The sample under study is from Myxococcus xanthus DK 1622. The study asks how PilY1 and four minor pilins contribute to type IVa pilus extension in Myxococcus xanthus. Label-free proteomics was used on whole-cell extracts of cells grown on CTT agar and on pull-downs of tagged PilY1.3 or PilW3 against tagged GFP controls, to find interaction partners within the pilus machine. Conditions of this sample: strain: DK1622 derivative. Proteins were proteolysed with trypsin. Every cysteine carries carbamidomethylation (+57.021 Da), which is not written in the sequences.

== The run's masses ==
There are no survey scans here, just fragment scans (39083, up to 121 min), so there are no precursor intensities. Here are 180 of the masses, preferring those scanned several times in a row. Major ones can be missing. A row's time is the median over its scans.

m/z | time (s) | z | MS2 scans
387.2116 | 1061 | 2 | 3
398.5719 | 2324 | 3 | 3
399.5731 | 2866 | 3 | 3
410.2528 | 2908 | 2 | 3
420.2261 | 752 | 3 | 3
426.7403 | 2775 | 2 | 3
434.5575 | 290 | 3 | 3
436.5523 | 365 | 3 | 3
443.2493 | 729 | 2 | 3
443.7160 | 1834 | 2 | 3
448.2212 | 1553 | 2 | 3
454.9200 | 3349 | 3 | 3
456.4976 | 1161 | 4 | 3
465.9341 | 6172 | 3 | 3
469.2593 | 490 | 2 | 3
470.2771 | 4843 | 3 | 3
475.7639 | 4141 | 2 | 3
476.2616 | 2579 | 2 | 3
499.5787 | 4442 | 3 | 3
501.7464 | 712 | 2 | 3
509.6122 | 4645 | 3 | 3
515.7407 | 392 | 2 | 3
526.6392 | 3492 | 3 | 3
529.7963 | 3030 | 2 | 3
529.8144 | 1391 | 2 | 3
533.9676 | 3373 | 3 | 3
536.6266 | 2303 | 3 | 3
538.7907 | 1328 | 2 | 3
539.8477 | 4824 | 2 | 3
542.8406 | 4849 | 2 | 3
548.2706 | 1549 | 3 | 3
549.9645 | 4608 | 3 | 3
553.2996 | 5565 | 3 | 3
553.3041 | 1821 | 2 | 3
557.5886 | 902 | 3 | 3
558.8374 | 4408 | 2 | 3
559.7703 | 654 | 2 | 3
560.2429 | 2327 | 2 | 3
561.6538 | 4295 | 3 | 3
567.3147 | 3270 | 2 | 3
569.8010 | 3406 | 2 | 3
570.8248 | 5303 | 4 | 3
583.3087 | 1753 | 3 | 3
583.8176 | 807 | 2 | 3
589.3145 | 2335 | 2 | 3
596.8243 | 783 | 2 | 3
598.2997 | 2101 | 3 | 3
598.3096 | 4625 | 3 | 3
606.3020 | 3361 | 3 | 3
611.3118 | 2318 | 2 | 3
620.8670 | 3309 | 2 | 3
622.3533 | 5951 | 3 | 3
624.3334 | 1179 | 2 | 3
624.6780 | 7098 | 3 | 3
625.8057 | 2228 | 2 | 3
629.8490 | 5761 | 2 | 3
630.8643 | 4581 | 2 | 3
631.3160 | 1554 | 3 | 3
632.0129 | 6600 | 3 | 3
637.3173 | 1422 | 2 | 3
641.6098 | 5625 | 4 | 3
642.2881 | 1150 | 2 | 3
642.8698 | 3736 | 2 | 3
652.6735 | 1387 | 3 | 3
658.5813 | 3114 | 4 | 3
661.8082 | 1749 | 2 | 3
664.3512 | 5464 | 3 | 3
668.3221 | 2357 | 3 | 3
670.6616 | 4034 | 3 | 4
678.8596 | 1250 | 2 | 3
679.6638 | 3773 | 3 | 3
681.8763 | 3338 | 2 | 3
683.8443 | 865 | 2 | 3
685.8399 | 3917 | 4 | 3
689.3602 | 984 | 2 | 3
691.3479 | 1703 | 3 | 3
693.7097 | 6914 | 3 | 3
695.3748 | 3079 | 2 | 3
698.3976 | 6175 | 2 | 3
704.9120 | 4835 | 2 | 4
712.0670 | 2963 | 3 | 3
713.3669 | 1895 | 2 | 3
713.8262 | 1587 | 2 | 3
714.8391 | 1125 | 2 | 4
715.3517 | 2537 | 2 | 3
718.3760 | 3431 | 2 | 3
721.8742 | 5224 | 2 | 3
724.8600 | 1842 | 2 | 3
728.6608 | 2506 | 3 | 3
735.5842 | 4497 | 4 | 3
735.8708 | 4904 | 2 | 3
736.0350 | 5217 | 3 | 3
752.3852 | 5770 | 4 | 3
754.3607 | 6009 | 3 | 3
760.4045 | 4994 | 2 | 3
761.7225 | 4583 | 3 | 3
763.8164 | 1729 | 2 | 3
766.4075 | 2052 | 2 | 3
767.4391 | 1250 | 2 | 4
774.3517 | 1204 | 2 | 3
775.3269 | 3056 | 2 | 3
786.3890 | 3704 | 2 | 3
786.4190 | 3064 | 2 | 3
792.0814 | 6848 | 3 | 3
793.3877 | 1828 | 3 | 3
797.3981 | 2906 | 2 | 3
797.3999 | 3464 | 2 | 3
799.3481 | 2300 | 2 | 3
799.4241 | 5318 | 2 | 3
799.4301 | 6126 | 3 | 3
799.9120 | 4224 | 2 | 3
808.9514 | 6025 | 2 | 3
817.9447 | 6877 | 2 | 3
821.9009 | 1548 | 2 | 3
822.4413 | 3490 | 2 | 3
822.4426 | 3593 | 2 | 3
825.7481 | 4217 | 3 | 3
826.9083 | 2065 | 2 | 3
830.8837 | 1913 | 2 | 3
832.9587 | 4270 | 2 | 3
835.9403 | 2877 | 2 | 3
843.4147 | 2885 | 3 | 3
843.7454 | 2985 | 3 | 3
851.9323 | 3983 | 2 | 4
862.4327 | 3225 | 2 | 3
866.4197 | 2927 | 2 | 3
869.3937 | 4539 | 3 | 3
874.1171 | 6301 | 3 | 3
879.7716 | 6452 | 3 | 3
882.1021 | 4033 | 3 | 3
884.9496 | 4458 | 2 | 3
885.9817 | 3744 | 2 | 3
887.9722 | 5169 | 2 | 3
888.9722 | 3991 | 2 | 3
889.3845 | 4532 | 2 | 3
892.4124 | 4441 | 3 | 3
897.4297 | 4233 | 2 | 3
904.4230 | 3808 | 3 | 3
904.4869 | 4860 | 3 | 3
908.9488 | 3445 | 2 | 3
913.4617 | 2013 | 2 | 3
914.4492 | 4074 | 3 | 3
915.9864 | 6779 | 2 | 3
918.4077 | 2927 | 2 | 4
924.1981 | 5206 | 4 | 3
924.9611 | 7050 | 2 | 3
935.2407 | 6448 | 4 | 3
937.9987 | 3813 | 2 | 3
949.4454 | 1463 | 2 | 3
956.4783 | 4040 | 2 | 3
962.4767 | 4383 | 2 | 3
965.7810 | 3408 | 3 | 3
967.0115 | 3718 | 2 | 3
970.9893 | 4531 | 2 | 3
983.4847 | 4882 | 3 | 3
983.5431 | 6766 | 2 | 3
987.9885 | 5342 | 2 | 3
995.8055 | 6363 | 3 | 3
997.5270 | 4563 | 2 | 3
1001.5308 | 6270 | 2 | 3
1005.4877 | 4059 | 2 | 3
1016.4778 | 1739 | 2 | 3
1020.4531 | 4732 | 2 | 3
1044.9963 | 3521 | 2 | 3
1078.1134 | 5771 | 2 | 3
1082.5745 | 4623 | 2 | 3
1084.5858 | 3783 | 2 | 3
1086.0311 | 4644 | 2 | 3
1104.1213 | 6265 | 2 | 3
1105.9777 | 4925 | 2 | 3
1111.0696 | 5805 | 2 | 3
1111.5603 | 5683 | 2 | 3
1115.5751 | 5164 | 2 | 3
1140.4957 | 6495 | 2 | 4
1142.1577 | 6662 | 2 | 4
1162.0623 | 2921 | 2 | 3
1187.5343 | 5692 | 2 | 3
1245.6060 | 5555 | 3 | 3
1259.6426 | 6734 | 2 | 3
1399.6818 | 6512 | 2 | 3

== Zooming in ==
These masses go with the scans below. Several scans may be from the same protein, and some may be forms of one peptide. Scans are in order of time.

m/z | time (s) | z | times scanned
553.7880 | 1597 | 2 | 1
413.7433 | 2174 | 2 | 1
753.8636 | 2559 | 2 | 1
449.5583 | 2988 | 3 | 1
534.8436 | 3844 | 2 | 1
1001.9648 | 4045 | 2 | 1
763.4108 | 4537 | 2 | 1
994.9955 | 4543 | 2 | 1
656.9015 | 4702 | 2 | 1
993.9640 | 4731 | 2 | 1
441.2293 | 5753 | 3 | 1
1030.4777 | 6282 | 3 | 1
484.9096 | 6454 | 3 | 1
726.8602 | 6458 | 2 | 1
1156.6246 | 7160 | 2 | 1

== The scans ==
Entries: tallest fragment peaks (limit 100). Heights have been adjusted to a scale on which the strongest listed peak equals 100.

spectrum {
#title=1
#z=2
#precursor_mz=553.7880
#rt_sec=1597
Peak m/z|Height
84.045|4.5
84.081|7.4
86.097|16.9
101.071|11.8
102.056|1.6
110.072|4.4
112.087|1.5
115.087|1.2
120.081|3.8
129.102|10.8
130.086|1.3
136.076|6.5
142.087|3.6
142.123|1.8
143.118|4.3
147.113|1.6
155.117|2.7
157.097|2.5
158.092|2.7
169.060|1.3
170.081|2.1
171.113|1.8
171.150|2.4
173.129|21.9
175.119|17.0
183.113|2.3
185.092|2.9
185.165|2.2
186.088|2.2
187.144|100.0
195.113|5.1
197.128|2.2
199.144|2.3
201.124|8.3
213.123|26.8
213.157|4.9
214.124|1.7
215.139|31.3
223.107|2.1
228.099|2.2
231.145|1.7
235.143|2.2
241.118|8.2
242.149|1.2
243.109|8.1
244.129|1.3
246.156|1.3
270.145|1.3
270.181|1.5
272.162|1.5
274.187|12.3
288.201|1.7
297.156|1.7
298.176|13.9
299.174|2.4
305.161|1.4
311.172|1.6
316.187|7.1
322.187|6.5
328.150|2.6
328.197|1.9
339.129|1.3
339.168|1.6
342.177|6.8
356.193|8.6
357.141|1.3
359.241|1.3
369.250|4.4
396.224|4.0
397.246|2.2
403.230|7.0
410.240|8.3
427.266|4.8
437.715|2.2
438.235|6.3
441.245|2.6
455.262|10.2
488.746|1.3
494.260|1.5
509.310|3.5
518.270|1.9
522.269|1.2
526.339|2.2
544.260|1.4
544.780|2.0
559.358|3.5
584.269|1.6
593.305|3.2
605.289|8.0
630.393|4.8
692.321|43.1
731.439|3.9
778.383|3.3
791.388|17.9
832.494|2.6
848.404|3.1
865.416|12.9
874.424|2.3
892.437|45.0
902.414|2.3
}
Top candidate: TLTVSSDEVR
P(correct): 0.99
Protein: Cell shape-determining protein MreB (mreB, A0A7Y4M679)
Annotated peaks:
Imm-E-H2O 84.045
Imm-L/I 86.097
Imm-E 102.056
Imm-R-NH3 112.087
y1-NH3 158.092
int. TV-CO 173.129
y1 175.119
int. TV-H2O 183.113
a2 187.144
b2-H2O 197.128
int. TV 201.124
b2 215.139
y2 274.187
b3-H2O 298.176
b3 316.187
b4-H2O 397.246
y3 403.230
y8-H2O^2 437.715
y9-H2O^2 494.260
precursor-H2O^2 544.780
y5 605.289
y6 692.321
y7 791.388
y8-H2O 874.424
y8 892.437

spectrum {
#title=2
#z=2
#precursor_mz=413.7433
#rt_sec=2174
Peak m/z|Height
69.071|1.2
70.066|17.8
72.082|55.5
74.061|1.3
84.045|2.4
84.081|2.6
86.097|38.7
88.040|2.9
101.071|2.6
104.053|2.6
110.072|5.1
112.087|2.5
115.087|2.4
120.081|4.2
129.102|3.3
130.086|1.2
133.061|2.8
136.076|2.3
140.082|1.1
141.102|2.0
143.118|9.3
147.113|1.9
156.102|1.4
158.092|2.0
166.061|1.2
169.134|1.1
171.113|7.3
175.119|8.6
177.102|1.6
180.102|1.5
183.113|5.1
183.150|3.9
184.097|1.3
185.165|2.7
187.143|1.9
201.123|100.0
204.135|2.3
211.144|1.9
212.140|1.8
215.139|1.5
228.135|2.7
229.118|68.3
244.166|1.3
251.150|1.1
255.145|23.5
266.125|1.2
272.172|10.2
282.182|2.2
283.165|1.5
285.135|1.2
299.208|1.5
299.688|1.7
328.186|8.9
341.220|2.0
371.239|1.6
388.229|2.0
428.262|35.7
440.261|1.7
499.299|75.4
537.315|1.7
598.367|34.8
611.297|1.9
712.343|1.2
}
Top candidate: DLVAGVPR
P(correct): 0.99
Protein: Cell shape-determining protein MreB (mreB, A0A7Y4M679)
Annotated peaks:
Imm-P 70.066
Imm-V 72.082
Imm-L/I 86.097
a1 88.040
Imm-R-NH3 112.087
int. VA-CO 143.118
y1-NH3 158.092
int. VA 171.113
y1 175.119
a2 201.123
int. VAG 228.135
b2 229.118
y2-NH3 255.145
y2 272.172
y6^2 299.688
b3 328.186
int. LVAG 341.220
y3 371.239
y4 428.262
y5 499.299
y6 598.367

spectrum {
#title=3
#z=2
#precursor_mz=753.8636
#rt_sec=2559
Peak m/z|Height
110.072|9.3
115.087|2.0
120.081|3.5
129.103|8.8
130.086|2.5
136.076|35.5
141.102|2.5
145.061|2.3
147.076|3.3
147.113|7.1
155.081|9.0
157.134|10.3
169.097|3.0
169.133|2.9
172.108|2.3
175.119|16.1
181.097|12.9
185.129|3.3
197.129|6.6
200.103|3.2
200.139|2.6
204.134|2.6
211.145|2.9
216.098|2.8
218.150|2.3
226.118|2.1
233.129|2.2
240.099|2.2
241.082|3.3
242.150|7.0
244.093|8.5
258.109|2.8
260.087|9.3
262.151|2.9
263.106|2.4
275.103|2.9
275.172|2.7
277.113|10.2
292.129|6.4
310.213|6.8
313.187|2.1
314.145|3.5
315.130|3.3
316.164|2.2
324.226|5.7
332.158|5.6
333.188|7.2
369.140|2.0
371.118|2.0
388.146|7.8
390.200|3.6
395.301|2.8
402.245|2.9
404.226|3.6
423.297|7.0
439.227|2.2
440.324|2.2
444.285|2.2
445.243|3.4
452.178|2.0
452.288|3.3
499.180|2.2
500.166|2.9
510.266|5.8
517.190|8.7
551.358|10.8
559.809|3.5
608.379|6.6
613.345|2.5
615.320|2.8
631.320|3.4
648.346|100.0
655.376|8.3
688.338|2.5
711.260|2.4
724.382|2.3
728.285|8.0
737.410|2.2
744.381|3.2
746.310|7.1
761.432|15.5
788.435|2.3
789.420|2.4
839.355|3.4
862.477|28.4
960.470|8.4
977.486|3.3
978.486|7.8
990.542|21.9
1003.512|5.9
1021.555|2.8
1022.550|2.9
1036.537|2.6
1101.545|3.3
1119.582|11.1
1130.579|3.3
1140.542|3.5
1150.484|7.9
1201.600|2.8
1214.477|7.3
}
Top candidate: SGDQEQTIPFAASR
P(correct): 0.99
Protein: Water stress and hypersensitive response domain-containing protein (MXAN_1312, Q1DCQ4)
Annotated peaks:
Imm-F 120.081
b2 145.061
y1 175.119
int. IP 211.145
int. DQ-CO 216.098
int. QE-H2O 240.099
int. DQ 244.093
int. QE 258.109
b3 260.087
y2 262.151
y3-NH3 316.164
y3 333.188
b4-NH3 371.118
b4 388.146
y4 404.226
b5-H2O 499.180
b5-NH3 500.166
b5 517.190
y11-H2O^2 615.320
y6-NH3 631.320
y6 648.346
b7-H2O 728.285
y7 761.432
y8 862.477
y9 990.542
y10 1119.582

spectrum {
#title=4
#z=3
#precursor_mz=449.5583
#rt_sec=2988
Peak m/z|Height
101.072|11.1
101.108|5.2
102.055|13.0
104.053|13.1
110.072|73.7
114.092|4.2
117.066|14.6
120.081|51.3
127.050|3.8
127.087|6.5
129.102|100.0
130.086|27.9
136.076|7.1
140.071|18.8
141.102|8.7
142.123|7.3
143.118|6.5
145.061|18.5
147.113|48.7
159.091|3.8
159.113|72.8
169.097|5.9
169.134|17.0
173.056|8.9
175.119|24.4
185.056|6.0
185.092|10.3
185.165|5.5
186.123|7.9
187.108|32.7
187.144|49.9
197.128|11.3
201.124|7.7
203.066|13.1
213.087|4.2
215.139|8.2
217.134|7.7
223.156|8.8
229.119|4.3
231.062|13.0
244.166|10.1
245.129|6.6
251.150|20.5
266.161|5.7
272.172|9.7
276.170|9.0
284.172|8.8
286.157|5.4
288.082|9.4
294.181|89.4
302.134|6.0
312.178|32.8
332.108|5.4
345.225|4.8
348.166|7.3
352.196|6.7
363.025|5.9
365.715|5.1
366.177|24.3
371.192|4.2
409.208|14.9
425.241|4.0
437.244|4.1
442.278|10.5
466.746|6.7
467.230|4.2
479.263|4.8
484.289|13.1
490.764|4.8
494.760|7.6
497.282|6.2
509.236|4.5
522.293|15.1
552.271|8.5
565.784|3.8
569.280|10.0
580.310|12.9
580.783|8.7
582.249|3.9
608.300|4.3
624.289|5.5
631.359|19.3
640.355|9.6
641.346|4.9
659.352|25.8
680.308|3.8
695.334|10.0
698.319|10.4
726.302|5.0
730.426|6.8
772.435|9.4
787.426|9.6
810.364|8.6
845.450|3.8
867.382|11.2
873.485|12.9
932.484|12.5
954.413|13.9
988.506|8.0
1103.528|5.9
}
Top candidate: none found

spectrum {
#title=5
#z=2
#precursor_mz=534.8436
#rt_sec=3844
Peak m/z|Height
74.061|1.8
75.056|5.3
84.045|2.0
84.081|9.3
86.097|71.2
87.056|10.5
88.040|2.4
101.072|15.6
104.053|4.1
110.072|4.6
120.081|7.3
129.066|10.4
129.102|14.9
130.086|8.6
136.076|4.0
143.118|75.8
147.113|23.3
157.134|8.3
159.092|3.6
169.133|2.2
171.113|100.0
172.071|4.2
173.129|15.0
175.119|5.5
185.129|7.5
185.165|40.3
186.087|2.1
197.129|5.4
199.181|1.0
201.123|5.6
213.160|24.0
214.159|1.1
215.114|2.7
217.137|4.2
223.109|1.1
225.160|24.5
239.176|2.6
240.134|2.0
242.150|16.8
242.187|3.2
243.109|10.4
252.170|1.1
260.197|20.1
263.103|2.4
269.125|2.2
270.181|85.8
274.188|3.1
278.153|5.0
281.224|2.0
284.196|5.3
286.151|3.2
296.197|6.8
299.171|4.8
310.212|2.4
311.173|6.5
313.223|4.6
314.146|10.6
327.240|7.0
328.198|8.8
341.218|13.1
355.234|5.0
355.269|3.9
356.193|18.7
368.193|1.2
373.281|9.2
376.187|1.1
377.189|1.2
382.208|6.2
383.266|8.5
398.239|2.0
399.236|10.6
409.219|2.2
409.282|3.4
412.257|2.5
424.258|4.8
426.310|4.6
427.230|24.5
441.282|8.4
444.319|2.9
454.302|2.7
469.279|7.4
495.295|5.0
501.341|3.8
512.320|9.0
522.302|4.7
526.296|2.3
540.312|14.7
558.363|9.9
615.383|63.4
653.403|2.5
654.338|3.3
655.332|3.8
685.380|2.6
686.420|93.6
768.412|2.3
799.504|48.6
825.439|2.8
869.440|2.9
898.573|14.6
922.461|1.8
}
Top candidate: GIVLAGGGALLK
P(correct): 0.99
Protein: Cell shape-determining protein MreB (mreB, A0A7Y4M679)
Annotated peaks:
Imm-K-NH3 84.081
Imm-L/I 86.097
int. AG-CO 101.072
int. AG 129.066
y1-H2O 129.102
y1-NH3 130.086
a2 143.118
y1 147.113
int. LA-CO 157.134
b2 171.113
int. GGG 172.071
int. LA 185.129
int. IV-CO 185.165
int. AGG 186.087
int. IV 213.160
int. LAG 242.150
a3 242.187
int. AGGG 243.109
b3-H2O 252.170
y2 260.197
b3 270.181
int. VLA 284.196
int. LAGG 299.171
int. VLAG 341.218
int. GALL 355.234
y3-H2O 355.269
y3 373.281
b4 383.266
y4-H2O 426.310
y4 444.319
b5 454.302
y5 501.341
y6 558.363
y7 615.383
y8 686.420
y9 799.504
y10 898.573

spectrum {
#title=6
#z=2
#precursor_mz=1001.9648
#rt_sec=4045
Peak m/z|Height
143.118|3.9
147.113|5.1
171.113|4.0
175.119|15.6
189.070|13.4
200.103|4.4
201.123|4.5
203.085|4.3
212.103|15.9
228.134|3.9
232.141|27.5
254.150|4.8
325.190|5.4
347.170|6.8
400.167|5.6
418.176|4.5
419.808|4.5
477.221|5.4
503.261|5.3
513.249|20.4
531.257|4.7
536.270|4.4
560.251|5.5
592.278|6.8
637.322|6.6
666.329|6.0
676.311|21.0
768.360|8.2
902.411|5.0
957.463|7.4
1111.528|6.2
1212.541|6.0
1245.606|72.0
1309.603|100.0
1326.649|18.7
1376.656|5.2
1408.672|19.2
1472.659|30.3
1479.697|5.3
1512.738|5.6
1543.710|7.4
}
Top candidate: MGIGTAYPTDEVMTM[Oxidation]EIK
P(correct): 0.98
Protein: Cell shape-determining protein MreB (mreB, A0A7Y4M679)
Annotated peaks:
int. GI-CO 143.118
y1 147.113
int. GI 171.113
b2 189.070
int. GIG 228.134
a6 503.261
b6-H2O 513.249
b6 531.257
y4 536.270
y5 637.322
b7-H2O 676.311
y6 768.360
y10 1212.541
y11-CH4SO 1245.606
y11 1309.603
y12-CH4SO 1408.672
y12 1472.659
y13-CH4SO 1479.697
y13 1543.710

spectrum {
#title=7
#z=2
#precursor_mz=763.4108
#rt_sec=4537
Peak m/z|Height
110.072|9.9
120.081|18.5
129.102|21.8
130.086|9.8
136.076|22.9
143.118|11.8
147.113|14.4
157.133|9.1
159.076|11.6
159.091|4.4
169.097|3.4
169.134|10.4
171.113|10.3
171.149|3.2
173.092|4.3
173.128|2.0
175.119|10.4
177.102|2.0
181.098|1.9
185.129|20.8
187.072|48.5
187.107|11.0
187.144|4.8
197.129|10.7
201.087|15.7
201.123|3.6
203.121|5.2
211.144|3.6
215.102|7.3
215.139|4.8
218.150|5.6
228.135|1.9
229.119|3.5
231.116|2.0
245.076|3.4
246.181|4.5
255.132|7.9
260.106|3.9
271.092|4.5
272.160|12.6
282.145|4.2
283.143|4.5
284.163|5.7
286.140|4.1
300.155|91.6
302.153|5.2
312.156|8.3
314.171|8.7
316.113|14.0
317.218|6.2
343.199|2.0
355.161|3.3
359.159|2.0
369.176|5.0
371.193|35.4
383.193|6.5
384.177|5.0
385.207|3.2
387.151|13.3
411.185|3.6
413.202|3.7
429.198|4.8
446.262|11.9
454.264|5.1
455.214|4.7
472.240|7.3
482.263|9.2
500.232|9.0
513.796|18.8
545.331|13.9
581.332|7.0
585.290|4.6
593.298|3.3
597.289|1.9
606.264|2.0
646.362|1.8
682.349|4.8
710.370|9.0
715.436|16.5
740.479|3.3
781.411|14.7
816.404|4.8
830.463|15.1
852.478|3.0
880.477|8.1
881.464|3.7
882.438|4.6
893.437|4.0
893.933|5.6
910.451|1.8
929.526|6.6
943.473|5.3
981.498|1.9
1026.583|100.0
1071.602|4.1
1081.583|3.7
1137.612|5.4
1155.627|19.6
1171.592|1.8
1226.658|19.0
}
Top candidate: DALAEPVN[Deamidated]GIVEAVK
P(correct): 0.99
Protein: Cell shape-determining protein MreB (mreB, A0A7Y4M679)
Annotated peaks:
y1-H2O 129.102
y1-NH3 130.086
int. GI-CO 143.118
y1 147.113
int. AL-CO 157.133
a2 159.076
int. PV-CO 169.134
int. GI 171.113
int. AE-CO 173.092
int. AL 185.129
b2 187.072
int. VN[Deamidated]-CO 187.107
int. PV 197.129
int. AE 201.087
int. VE-CO 201.123
int. VN[Deamidated] 215.102
int. VE 229.119
y2 246.181
a3 272.160
b3-H2O 282.145
int. N[Deamidated]GI 286.140
b3 300.155
int. PVN[Deamidated] 312.156
int. LAE 314.171
y3 317.218
a4 343.199
int. PVN[Deamidated]G 369.176
b4 371.193
int. ALAE 385.207
y4 446.262
a5 472.240
int. PVN[Deamidated]GI 482.263
b5 500.232
y10^2 513.796
y5 545.331
int. PVN[Deamidated]GIV 581.332
b6 597.289
y7 715.436
y8 830.463
y9 929.526
b10 981.498
y10 1026.583
y11-H2O 1137.612
y11 1155.627
y12 1226.658

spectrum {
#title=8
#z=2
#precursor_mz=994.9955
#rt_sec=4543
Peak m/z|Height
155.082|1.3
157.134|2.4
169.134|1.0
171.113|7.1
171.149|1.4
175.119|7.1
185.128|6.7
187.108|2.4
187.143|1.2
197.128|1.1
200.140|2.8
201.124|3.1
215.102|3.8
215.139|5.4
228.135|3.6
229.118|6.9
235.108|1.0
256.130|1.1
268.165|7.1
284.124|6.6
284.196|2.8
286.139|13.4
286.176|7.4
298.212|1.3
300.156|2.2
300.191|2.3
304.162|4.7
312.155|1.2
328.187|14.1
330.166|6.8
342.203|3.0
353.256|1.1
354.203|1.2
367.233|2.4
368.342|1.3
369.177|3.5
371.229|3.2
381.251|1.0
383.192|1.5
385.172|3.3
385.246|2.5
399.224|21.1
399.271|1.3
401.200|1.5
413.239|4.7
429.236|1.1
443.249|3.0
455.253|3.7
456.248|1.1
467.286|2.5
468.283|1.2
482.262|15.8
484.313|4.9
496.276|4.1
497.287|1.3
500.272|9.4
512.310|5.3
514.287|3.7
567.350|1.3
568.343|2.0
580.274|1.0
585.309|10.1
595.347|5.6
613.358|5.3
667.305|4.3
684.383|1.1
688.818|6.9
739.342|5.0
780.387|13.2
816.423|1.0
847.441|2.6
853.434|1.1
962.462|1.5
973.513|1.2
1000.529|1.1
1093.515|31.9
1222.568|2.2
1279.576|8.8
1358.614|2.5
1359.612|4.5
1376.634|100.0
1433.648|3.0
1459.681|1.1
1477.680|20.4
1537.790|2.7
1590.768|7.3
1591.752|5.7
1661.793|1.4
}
Top candidate: LDVALTPGEPTDLSFEER
P(correct): 0.99
Protein: Water stress and hypersensitive response domain-containing protein (MXAN_1312, Q1DCQ4)
Annotated peaks:
int. PG 155.082
int. AL-CO 157.134
int. VA 171.113
y1 175.119
int. AL 185.128
int. DV-CO 187.108
int. LT-CO 187.143
int. LT-H2O 197.128
a2 201.124
int. DV 215.102
int. LT 215.139
b2 229.118
int. SF 235.108
int. TPG 256.130
int. ALT-H2O 268.165
int. PGE 284.124
int. VAL 284.196
int. DVA 286.139
int. ALT 286.176
a3 300.191
y2 304.162
int. TDL-H2O 312.155
b3 328.187
int. TDL 330.166
a4 371.229
int. TPGE 385.172
int. VALT 385.246
b4 399.224
a5 484.313
b5 512.310
y4 580.274
b6-H2O 595.347
b6 613.358
y5 667.305
y12^2 688.818
y13^2 739.342
y6 780.387
y9 1093.515
y10 1222.568
y11 1279.576
y12-H2O 1358.614
y12-NH3 1359.612
y12 1376.634
y13-H2O 1459.681
y13 1477.680
y14 1590.768
y15 1661.793

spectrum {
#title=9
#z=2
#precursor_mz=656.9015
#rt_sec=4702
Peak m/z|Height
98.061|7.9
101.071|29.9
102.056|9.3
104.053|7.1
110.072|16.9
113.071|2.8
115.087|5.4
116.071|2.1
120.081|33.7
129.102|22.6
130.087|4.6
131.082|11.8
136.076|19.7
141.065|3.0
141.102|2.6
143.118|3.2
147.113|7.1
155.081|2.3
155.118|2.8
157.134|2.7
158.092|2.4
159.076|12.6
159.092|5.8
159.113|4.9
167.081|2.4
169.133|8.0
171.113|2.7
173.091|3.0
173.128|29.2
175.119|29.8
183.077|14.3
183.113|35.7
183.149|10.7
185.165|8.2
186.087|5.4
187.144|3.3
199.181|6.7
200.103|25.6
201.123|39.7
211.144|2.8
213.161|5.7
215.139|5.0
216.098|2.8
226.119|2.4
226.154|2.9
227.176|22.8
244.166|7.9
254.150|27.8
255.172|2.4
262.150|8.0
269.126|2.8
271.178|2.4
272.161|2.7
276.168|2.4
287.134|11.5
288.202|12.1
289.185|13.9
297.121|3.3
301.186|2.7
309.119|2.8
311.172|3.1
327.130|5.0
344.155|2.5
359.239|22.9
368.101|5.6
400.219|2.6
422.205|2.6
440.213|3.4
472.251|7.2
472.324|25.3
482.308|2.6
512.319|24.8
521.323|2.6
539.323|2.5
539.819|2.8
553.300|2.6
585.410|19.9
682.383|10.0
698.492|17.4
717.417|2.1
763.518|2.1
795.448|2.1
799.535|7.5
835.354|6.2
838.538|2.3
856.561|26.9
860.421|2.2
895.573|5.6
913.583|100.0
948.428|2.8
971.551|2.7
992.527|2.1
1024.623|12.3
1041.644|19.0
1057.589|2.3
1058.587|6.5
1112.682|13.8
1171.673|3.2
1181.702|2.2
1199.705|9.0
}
Top candidate: LSAQGGTLLLALR
P(correct): 0.99
Protein: Water stress and hypersensitive response domain-containing protein (MXAN_1312, Q1DCQ4)
Annotated peaks:
Imm-Q 101.071
int. SA-CO 131.082
int. SA-H2O 141.065
y1-NH3 158.092
int. SA 159.076
a2 173.128
y1 175.119
b2-H2O 183.113
int. QG 186.087
int. TL-CO 187.144
int. LL-CO 199.181
int. AQ 200.103
b2 201.123
int. TL 215.139
int. GGT 216.098
int. LL 227.176
a3 244.166
b3-H2O 254.150
int. SAQ-H2O 269.126
y2-NH3 271.178
b3 272.161
int. SAQ 287.134
y2 288.202
int. SAQG 344.155
y3 359.239
b4 400.219
b5-NH3 440.213
y4 472.324
y10-H2O^2 512.319
y10^2 521.323
y5 585.410
y6 698.492
y7 799.535
y8 856.561
y9-H2O 895.573
y9 913.583
y10-NH3 1024.623
y10 1041.644
y11 1112.682
y12-H2O 1181.702
y12 1199.705

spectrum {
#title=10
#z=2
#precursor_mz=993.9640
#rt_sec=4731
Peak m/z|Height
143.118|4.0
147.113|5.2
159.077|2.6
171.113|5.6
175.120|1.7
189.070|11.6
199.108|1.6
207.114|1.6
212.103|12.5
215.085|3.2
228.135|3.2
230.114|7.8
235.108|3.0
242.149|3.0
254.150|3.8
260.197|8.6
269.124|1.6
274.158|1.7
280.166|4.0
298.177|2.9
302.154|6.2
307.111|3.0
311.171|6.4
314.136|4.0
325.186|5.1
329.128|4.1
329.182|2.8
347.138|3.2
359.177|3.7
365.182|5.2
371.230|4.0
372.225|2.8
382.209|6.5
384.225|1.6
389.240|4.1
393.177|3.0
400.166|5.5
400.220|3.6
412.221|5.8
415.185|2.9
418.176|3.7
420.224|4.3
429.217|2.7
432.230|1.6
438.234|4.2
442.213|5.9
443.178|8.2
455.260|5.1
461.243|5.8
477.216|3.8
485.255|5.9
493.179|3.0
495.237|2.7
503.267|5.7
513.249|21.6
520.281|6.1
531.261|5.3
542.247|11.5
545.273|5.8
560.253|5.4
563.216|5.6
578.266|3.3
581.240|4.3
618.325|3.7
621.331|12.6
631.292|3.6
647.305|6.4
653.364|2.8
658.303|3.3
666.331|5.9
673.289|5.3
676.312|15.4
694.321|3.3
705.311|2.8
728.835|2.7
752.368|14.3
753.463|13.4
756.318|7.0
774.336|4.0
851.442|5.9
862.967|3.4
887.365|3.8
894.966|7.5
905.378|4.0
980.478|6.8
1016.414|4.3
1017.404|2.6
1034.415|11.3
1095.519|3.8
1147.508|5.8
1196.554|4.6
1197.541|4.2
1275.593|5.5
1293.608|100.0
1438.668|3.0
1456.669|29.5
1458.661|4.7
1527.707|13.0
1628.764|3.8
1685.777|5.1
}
Against scan 6, the neutral mass is about 16.00 Da lighter. The peaks in common include that scan's b2, b6 and y1. Moved by the same mass: that scan's y4 to 520.281, y5 to 621.331, y6 to 752.368, y10 to 1196.554, y11 to 1293.608.
Top candidate: MGIGTAYPTDEVMTMEIK
P(correct): 0.99
Protein: Cell shape-determining protein MreB (mreB, A0A7Y4M679)
Annotated peaks:
int. GI-CO 143.118
y1 147.113
int. GT 159.077
int. GI 171.113
b2 189.070
int. PT 199.108
int. AY-CO 207.114
int. GTA-H2O 212.103
int. GIG 228.135
int. GTA 230.114
int. AY 235.108
y2 260.197
a3 274.158
b3 302.154
int. PTD 314.136
int. GIGT 329.182
b4 359.177
y3-H2O 371.230
y3 389.240
int. GTAY 393.177
b5-H2O 442.213
int. PTDE 443.178
int. MTME 493.179
a6 503.267
b6-H2O 513.249
y4 520.281
b6 531.261
int. PTDEV 542.247
y5 621.331
y11^2 647.305
a7 666.331
int. PTDEVM 673.289
b7-H2O 676.312
b7 694.321
y12^2 728.835
y6 752.368
y7 851.442
y8 980.478
y9 1095.519
y10 1196.554
y11-H2O 1275.593
y11 1293.608
y12-H2O 1438.668
y12 1456.669
y13 1527.707
y14 1628.764
y15 1685.777

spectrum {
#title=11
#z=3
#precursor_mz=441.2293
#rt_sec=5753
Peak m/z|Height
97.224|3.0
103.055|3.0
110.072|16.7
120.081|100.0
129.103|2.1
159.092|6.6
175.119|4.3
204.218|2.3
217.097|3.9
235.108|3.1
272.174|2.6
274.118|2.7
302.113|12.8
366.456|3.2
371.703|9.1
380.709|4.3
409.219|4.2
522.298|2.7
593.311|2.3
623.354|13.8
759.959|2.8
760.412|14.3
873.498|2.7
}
Top candidate: FDWLHTLFSR
P(correct): 0.99
Protein: Cell shape-determining protein MreB (mreB, A0A7Y4M679)
Annotated peaks:
Imm-H 110.072
Imm-F 120.081
Imm-W 159.092
y1 175.119
a2 235.108
int. DW-CO 274.118
int. DW 302.113
y6-H2O^2 371.703
y6^2 380.709
y3 409.219
y4 522.298
y5 623.354
y6 760.412
y7 873.498

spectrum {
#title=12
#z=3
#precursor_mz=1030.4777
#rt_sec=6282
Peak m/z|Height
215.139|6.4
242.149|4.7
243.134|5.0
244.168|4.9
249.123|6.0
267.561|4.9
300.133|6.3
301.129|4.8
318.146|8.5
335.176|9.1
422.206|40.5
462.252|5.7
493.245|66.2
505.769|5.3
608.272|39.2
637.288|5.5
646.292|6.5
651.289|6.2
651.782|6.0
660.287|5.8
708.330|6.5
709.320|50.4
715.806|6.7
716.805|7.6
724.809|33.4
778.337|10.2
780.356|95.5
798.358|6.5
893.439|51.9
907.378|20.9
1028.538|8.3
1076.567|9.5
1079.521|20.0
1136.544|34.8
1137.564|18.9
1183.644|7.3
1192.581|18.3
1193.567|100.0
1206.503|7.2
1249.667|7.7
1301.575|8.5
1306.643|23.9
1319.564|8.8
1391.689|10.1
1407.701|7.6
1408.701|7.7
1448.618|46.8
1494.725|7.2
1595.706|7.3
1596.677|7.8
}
Top candidate: no reliable match

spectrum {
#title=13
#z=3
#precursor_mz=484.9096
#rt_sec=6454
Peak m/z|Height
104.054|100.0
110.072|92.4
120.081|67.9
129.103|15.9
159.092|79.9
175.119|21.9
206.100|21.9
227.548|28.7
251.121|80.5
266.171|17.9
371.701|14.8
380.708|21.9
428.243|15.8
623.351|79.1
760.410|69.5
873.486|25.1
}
Compared with scan 11, this peptide measures about 131.04 Da heavier. The peaks in common include that scan's y1, y5, y6, y6^2 and y7.
Top candidate: MFDWLHTLFSR
P(correct): 0.90
Protein: Cell shape-determining protein MreB (mreB, A0A7Y4M679)
Annotated peaks:
Imm-M 104.054
Imm-H 110.072
Imm-F 120.081
Imm-W 159.092
y1 175.119
a2 251.121
y6-H2O^2 371.701
y6^2 380.708
y7-H2O^2 428.243
y5 623.351
y6 760.410
y7 873.486

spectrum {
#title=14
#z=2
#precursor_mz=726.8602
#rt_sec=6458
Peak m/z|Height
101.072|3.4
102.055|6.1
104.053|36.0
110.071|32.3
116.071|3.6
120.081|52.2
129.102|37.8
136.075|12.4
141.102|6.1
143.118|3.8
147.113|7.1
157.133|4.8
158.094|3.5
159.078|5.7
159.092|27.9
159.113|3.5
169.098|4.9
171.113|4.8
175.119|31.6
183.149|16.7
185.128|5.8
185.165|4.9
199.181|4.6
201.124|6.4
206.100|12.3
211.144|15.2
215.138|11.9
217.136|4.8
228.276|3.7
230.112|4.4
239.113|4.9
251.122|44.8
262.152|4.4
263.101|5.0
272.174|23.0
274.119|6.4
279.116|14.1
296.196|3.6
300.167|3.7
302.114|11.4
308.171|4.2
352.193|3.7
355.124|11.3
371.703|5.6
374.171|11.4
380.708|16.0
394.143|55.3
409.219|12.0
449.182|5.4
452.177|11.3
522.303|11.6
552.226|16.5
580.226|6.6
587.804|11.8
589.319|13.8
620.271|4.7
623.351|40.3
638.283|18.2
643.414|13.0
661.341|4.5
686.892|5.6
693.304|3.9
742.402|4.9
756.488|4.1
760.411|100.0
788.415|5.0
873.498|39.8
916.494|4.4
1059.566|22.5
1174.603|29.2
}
The same neutral mass as scan 13, at another charge and at about the same time. Recurring here: that scan's y1, y5, y6, y6^2 and y7.
Top candidate: MFDWLHTLFSR
P(correct): 0.99
Protein: Cell shape-determining protein MreB (mreB, A0A7Y4M679)
Annotated peaks:
Imm-M 104.053
Imm-H 110.071
Imm-F 120.081
y1-NH3 158.094
Imm-W 159.092
y1 175.119
int. TL 215.138
int. HT 239.113
a2 251.122
y2 262.152
int. FD 263.101
int. DW-CO 274.119
b2 279.116
int. DW 302.114
y6-H2O^2 371.703
y6^2 380.708
b3 394.143
y3 409.219
int. FDW 449.182
y4 522.303
a4 552.226
b4 580.226
y9^2 587.804
y5 623.351
y10^2 661.341
b5 693.304
y6-H2O 742.402
y6 760.411
y7 873.498
y8 1059.566
y9 1174.603

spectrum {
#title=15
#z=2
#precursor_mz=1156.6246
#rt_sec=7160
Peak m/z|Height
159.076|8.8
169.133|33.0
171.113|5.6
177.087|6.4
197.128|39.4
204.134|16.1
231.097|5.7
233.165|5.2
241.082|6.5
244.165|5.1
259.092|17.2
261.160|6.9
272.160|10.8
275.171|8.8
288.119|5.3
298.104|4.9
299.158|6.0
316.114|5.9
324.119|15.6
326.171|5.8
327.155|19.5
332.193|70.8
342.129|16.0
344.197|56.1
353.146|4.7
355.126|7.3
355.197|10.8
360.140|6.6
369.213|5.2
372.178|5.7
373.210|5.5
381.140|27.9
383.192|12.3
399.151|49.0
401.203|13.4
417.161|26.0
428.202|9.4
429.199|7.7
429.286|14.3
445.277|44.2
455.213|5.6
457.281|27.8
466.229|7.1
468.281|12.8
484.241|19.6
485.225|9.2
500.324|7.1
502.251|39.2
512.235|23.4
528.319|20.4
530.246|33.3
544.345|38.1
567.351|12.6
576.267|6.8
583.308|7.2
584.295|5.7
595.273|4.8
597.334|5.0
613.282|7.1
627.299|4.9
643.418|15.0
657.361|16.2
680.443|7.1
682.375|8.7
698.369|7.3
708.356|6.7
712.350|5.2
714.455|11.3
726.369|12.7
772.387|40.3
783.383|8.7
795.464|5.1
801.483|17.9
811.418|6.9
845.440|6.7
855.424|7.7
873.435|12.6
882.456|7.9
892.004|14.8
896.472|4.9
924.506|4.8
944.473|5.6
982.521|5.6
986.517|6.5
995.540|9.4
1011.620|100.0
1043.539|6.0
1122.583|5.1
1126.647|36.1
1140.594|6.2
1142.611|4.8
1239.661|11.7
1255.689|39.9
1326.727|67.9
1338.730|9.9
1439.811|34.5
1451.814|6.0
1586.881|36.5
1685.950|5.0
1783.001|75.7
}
Top candidate: EETGLPVFLAEDPLSAVVIGAGK
P(correct): 0.99
Protein: Cell shape-determining protein MreB (mreB, A0A7Y4M679)
Annotated peaks:
int. TG 159.076
int. PV-CO 169.133
int. GL 171.113
int. PV 197.128
y2 204.134
a2 231.097
int. FL-CO 233.165
b2-H2O 241.082
b2 259.092
int. FL 261.160
int. TGL 272.160
y3 275.171
int. ETG 288.119
int. AED-H2O 298.104
int. AED 316.114
int. DPL 326.171
y4 332.193
b3-H2O 342.129
int. PVF 344.197
b3 360.140
int. TGLP 369.213
b4-H2O 399.151
int. ETGL 401.203
b4 417.161
int. LAED 429.199
y5 445.277
int. EDPL 455.213
int. LPVF 457.281
int. PLSAV 468.281
a5 502.251
b5-H2O 512.235
int. PVFLA 528.319
b5 530.246
y6 544.345
int. PLSAVV 567.351
b6 627.299
y7 643.418
int. PVFLAE 657.361
a7 698.369
b7-H2O 708.356
y8 714.455
b7 726.369
y9 801.483
a8 845.440
b8-H2O 855.424
b8 873.435
y18^2 892.004
b9 986.517
y11 1011.620
y12 1126.647
y13 1255.689
y14 1326.727
y15 1439.811
y16 1586.881
y17 1685.950
y18 1783.001

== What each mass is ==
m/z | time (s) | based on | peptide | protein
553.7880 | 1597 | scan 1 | TLTVSSDEVR | mreB
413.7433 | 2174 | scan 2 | DLVAGVPR | mreB
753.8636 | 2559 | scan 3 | SGDQEQTIPFAASR | Water stress and hypersensitive response domain-containing protein (Q1DCQ4)
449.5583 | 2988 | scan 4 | unknown | -
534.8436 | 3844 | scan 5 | GIVLAGGGALLK | mreB
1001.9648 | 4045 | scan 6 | MGIGTAYPTDEVMTM[Oxidation]EIK | mreB
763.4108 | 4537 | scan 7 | DALAEPVN[Deamidated]GIVEAVK | mreB
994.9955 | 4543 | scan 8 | LDVALTPGEPTDLSFEER | Water stress and hypersensitive response domain-containing protein (Q1DCQ4)
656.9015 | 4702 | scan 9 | LSAQGGTLLLALR | Water stress and hypersensitive response domain-containing protein (Q1DCQ4)
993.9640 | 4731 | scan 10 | MGIGTAYPTDEVMTMEIK | mreB
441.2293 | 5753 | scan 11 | FDWLHTLFSR | mreB
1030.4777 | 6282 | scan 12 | unknown | -
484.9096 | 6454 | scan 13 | MFDWLHTLFSR | mreB
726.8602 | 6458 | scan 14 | MFDWLHTLFSR | mreB
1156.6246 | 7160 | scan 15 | EETGLPVFLAEDPLSAVVIGAGK | mreB

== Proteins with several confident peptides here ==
- Scans 1, 2, 5, 6, 7, 10, 11, 13, 14 and 15: 8 peptides of Cell shape-determining protein MreB (mreB, A0A7Y4M679). These scans cover residues 1-11, 218-235, 238-270, 288-299 and 307-329 of its 344 residues.
- Scans 3, 8 and 9: 3 peptides of Water stress and hypersensitive response domain-containing protein (MXAN_1312, Q1DCQ4). These scans cover residues 107-124, 137-149 and 156-169 of its 298 residues.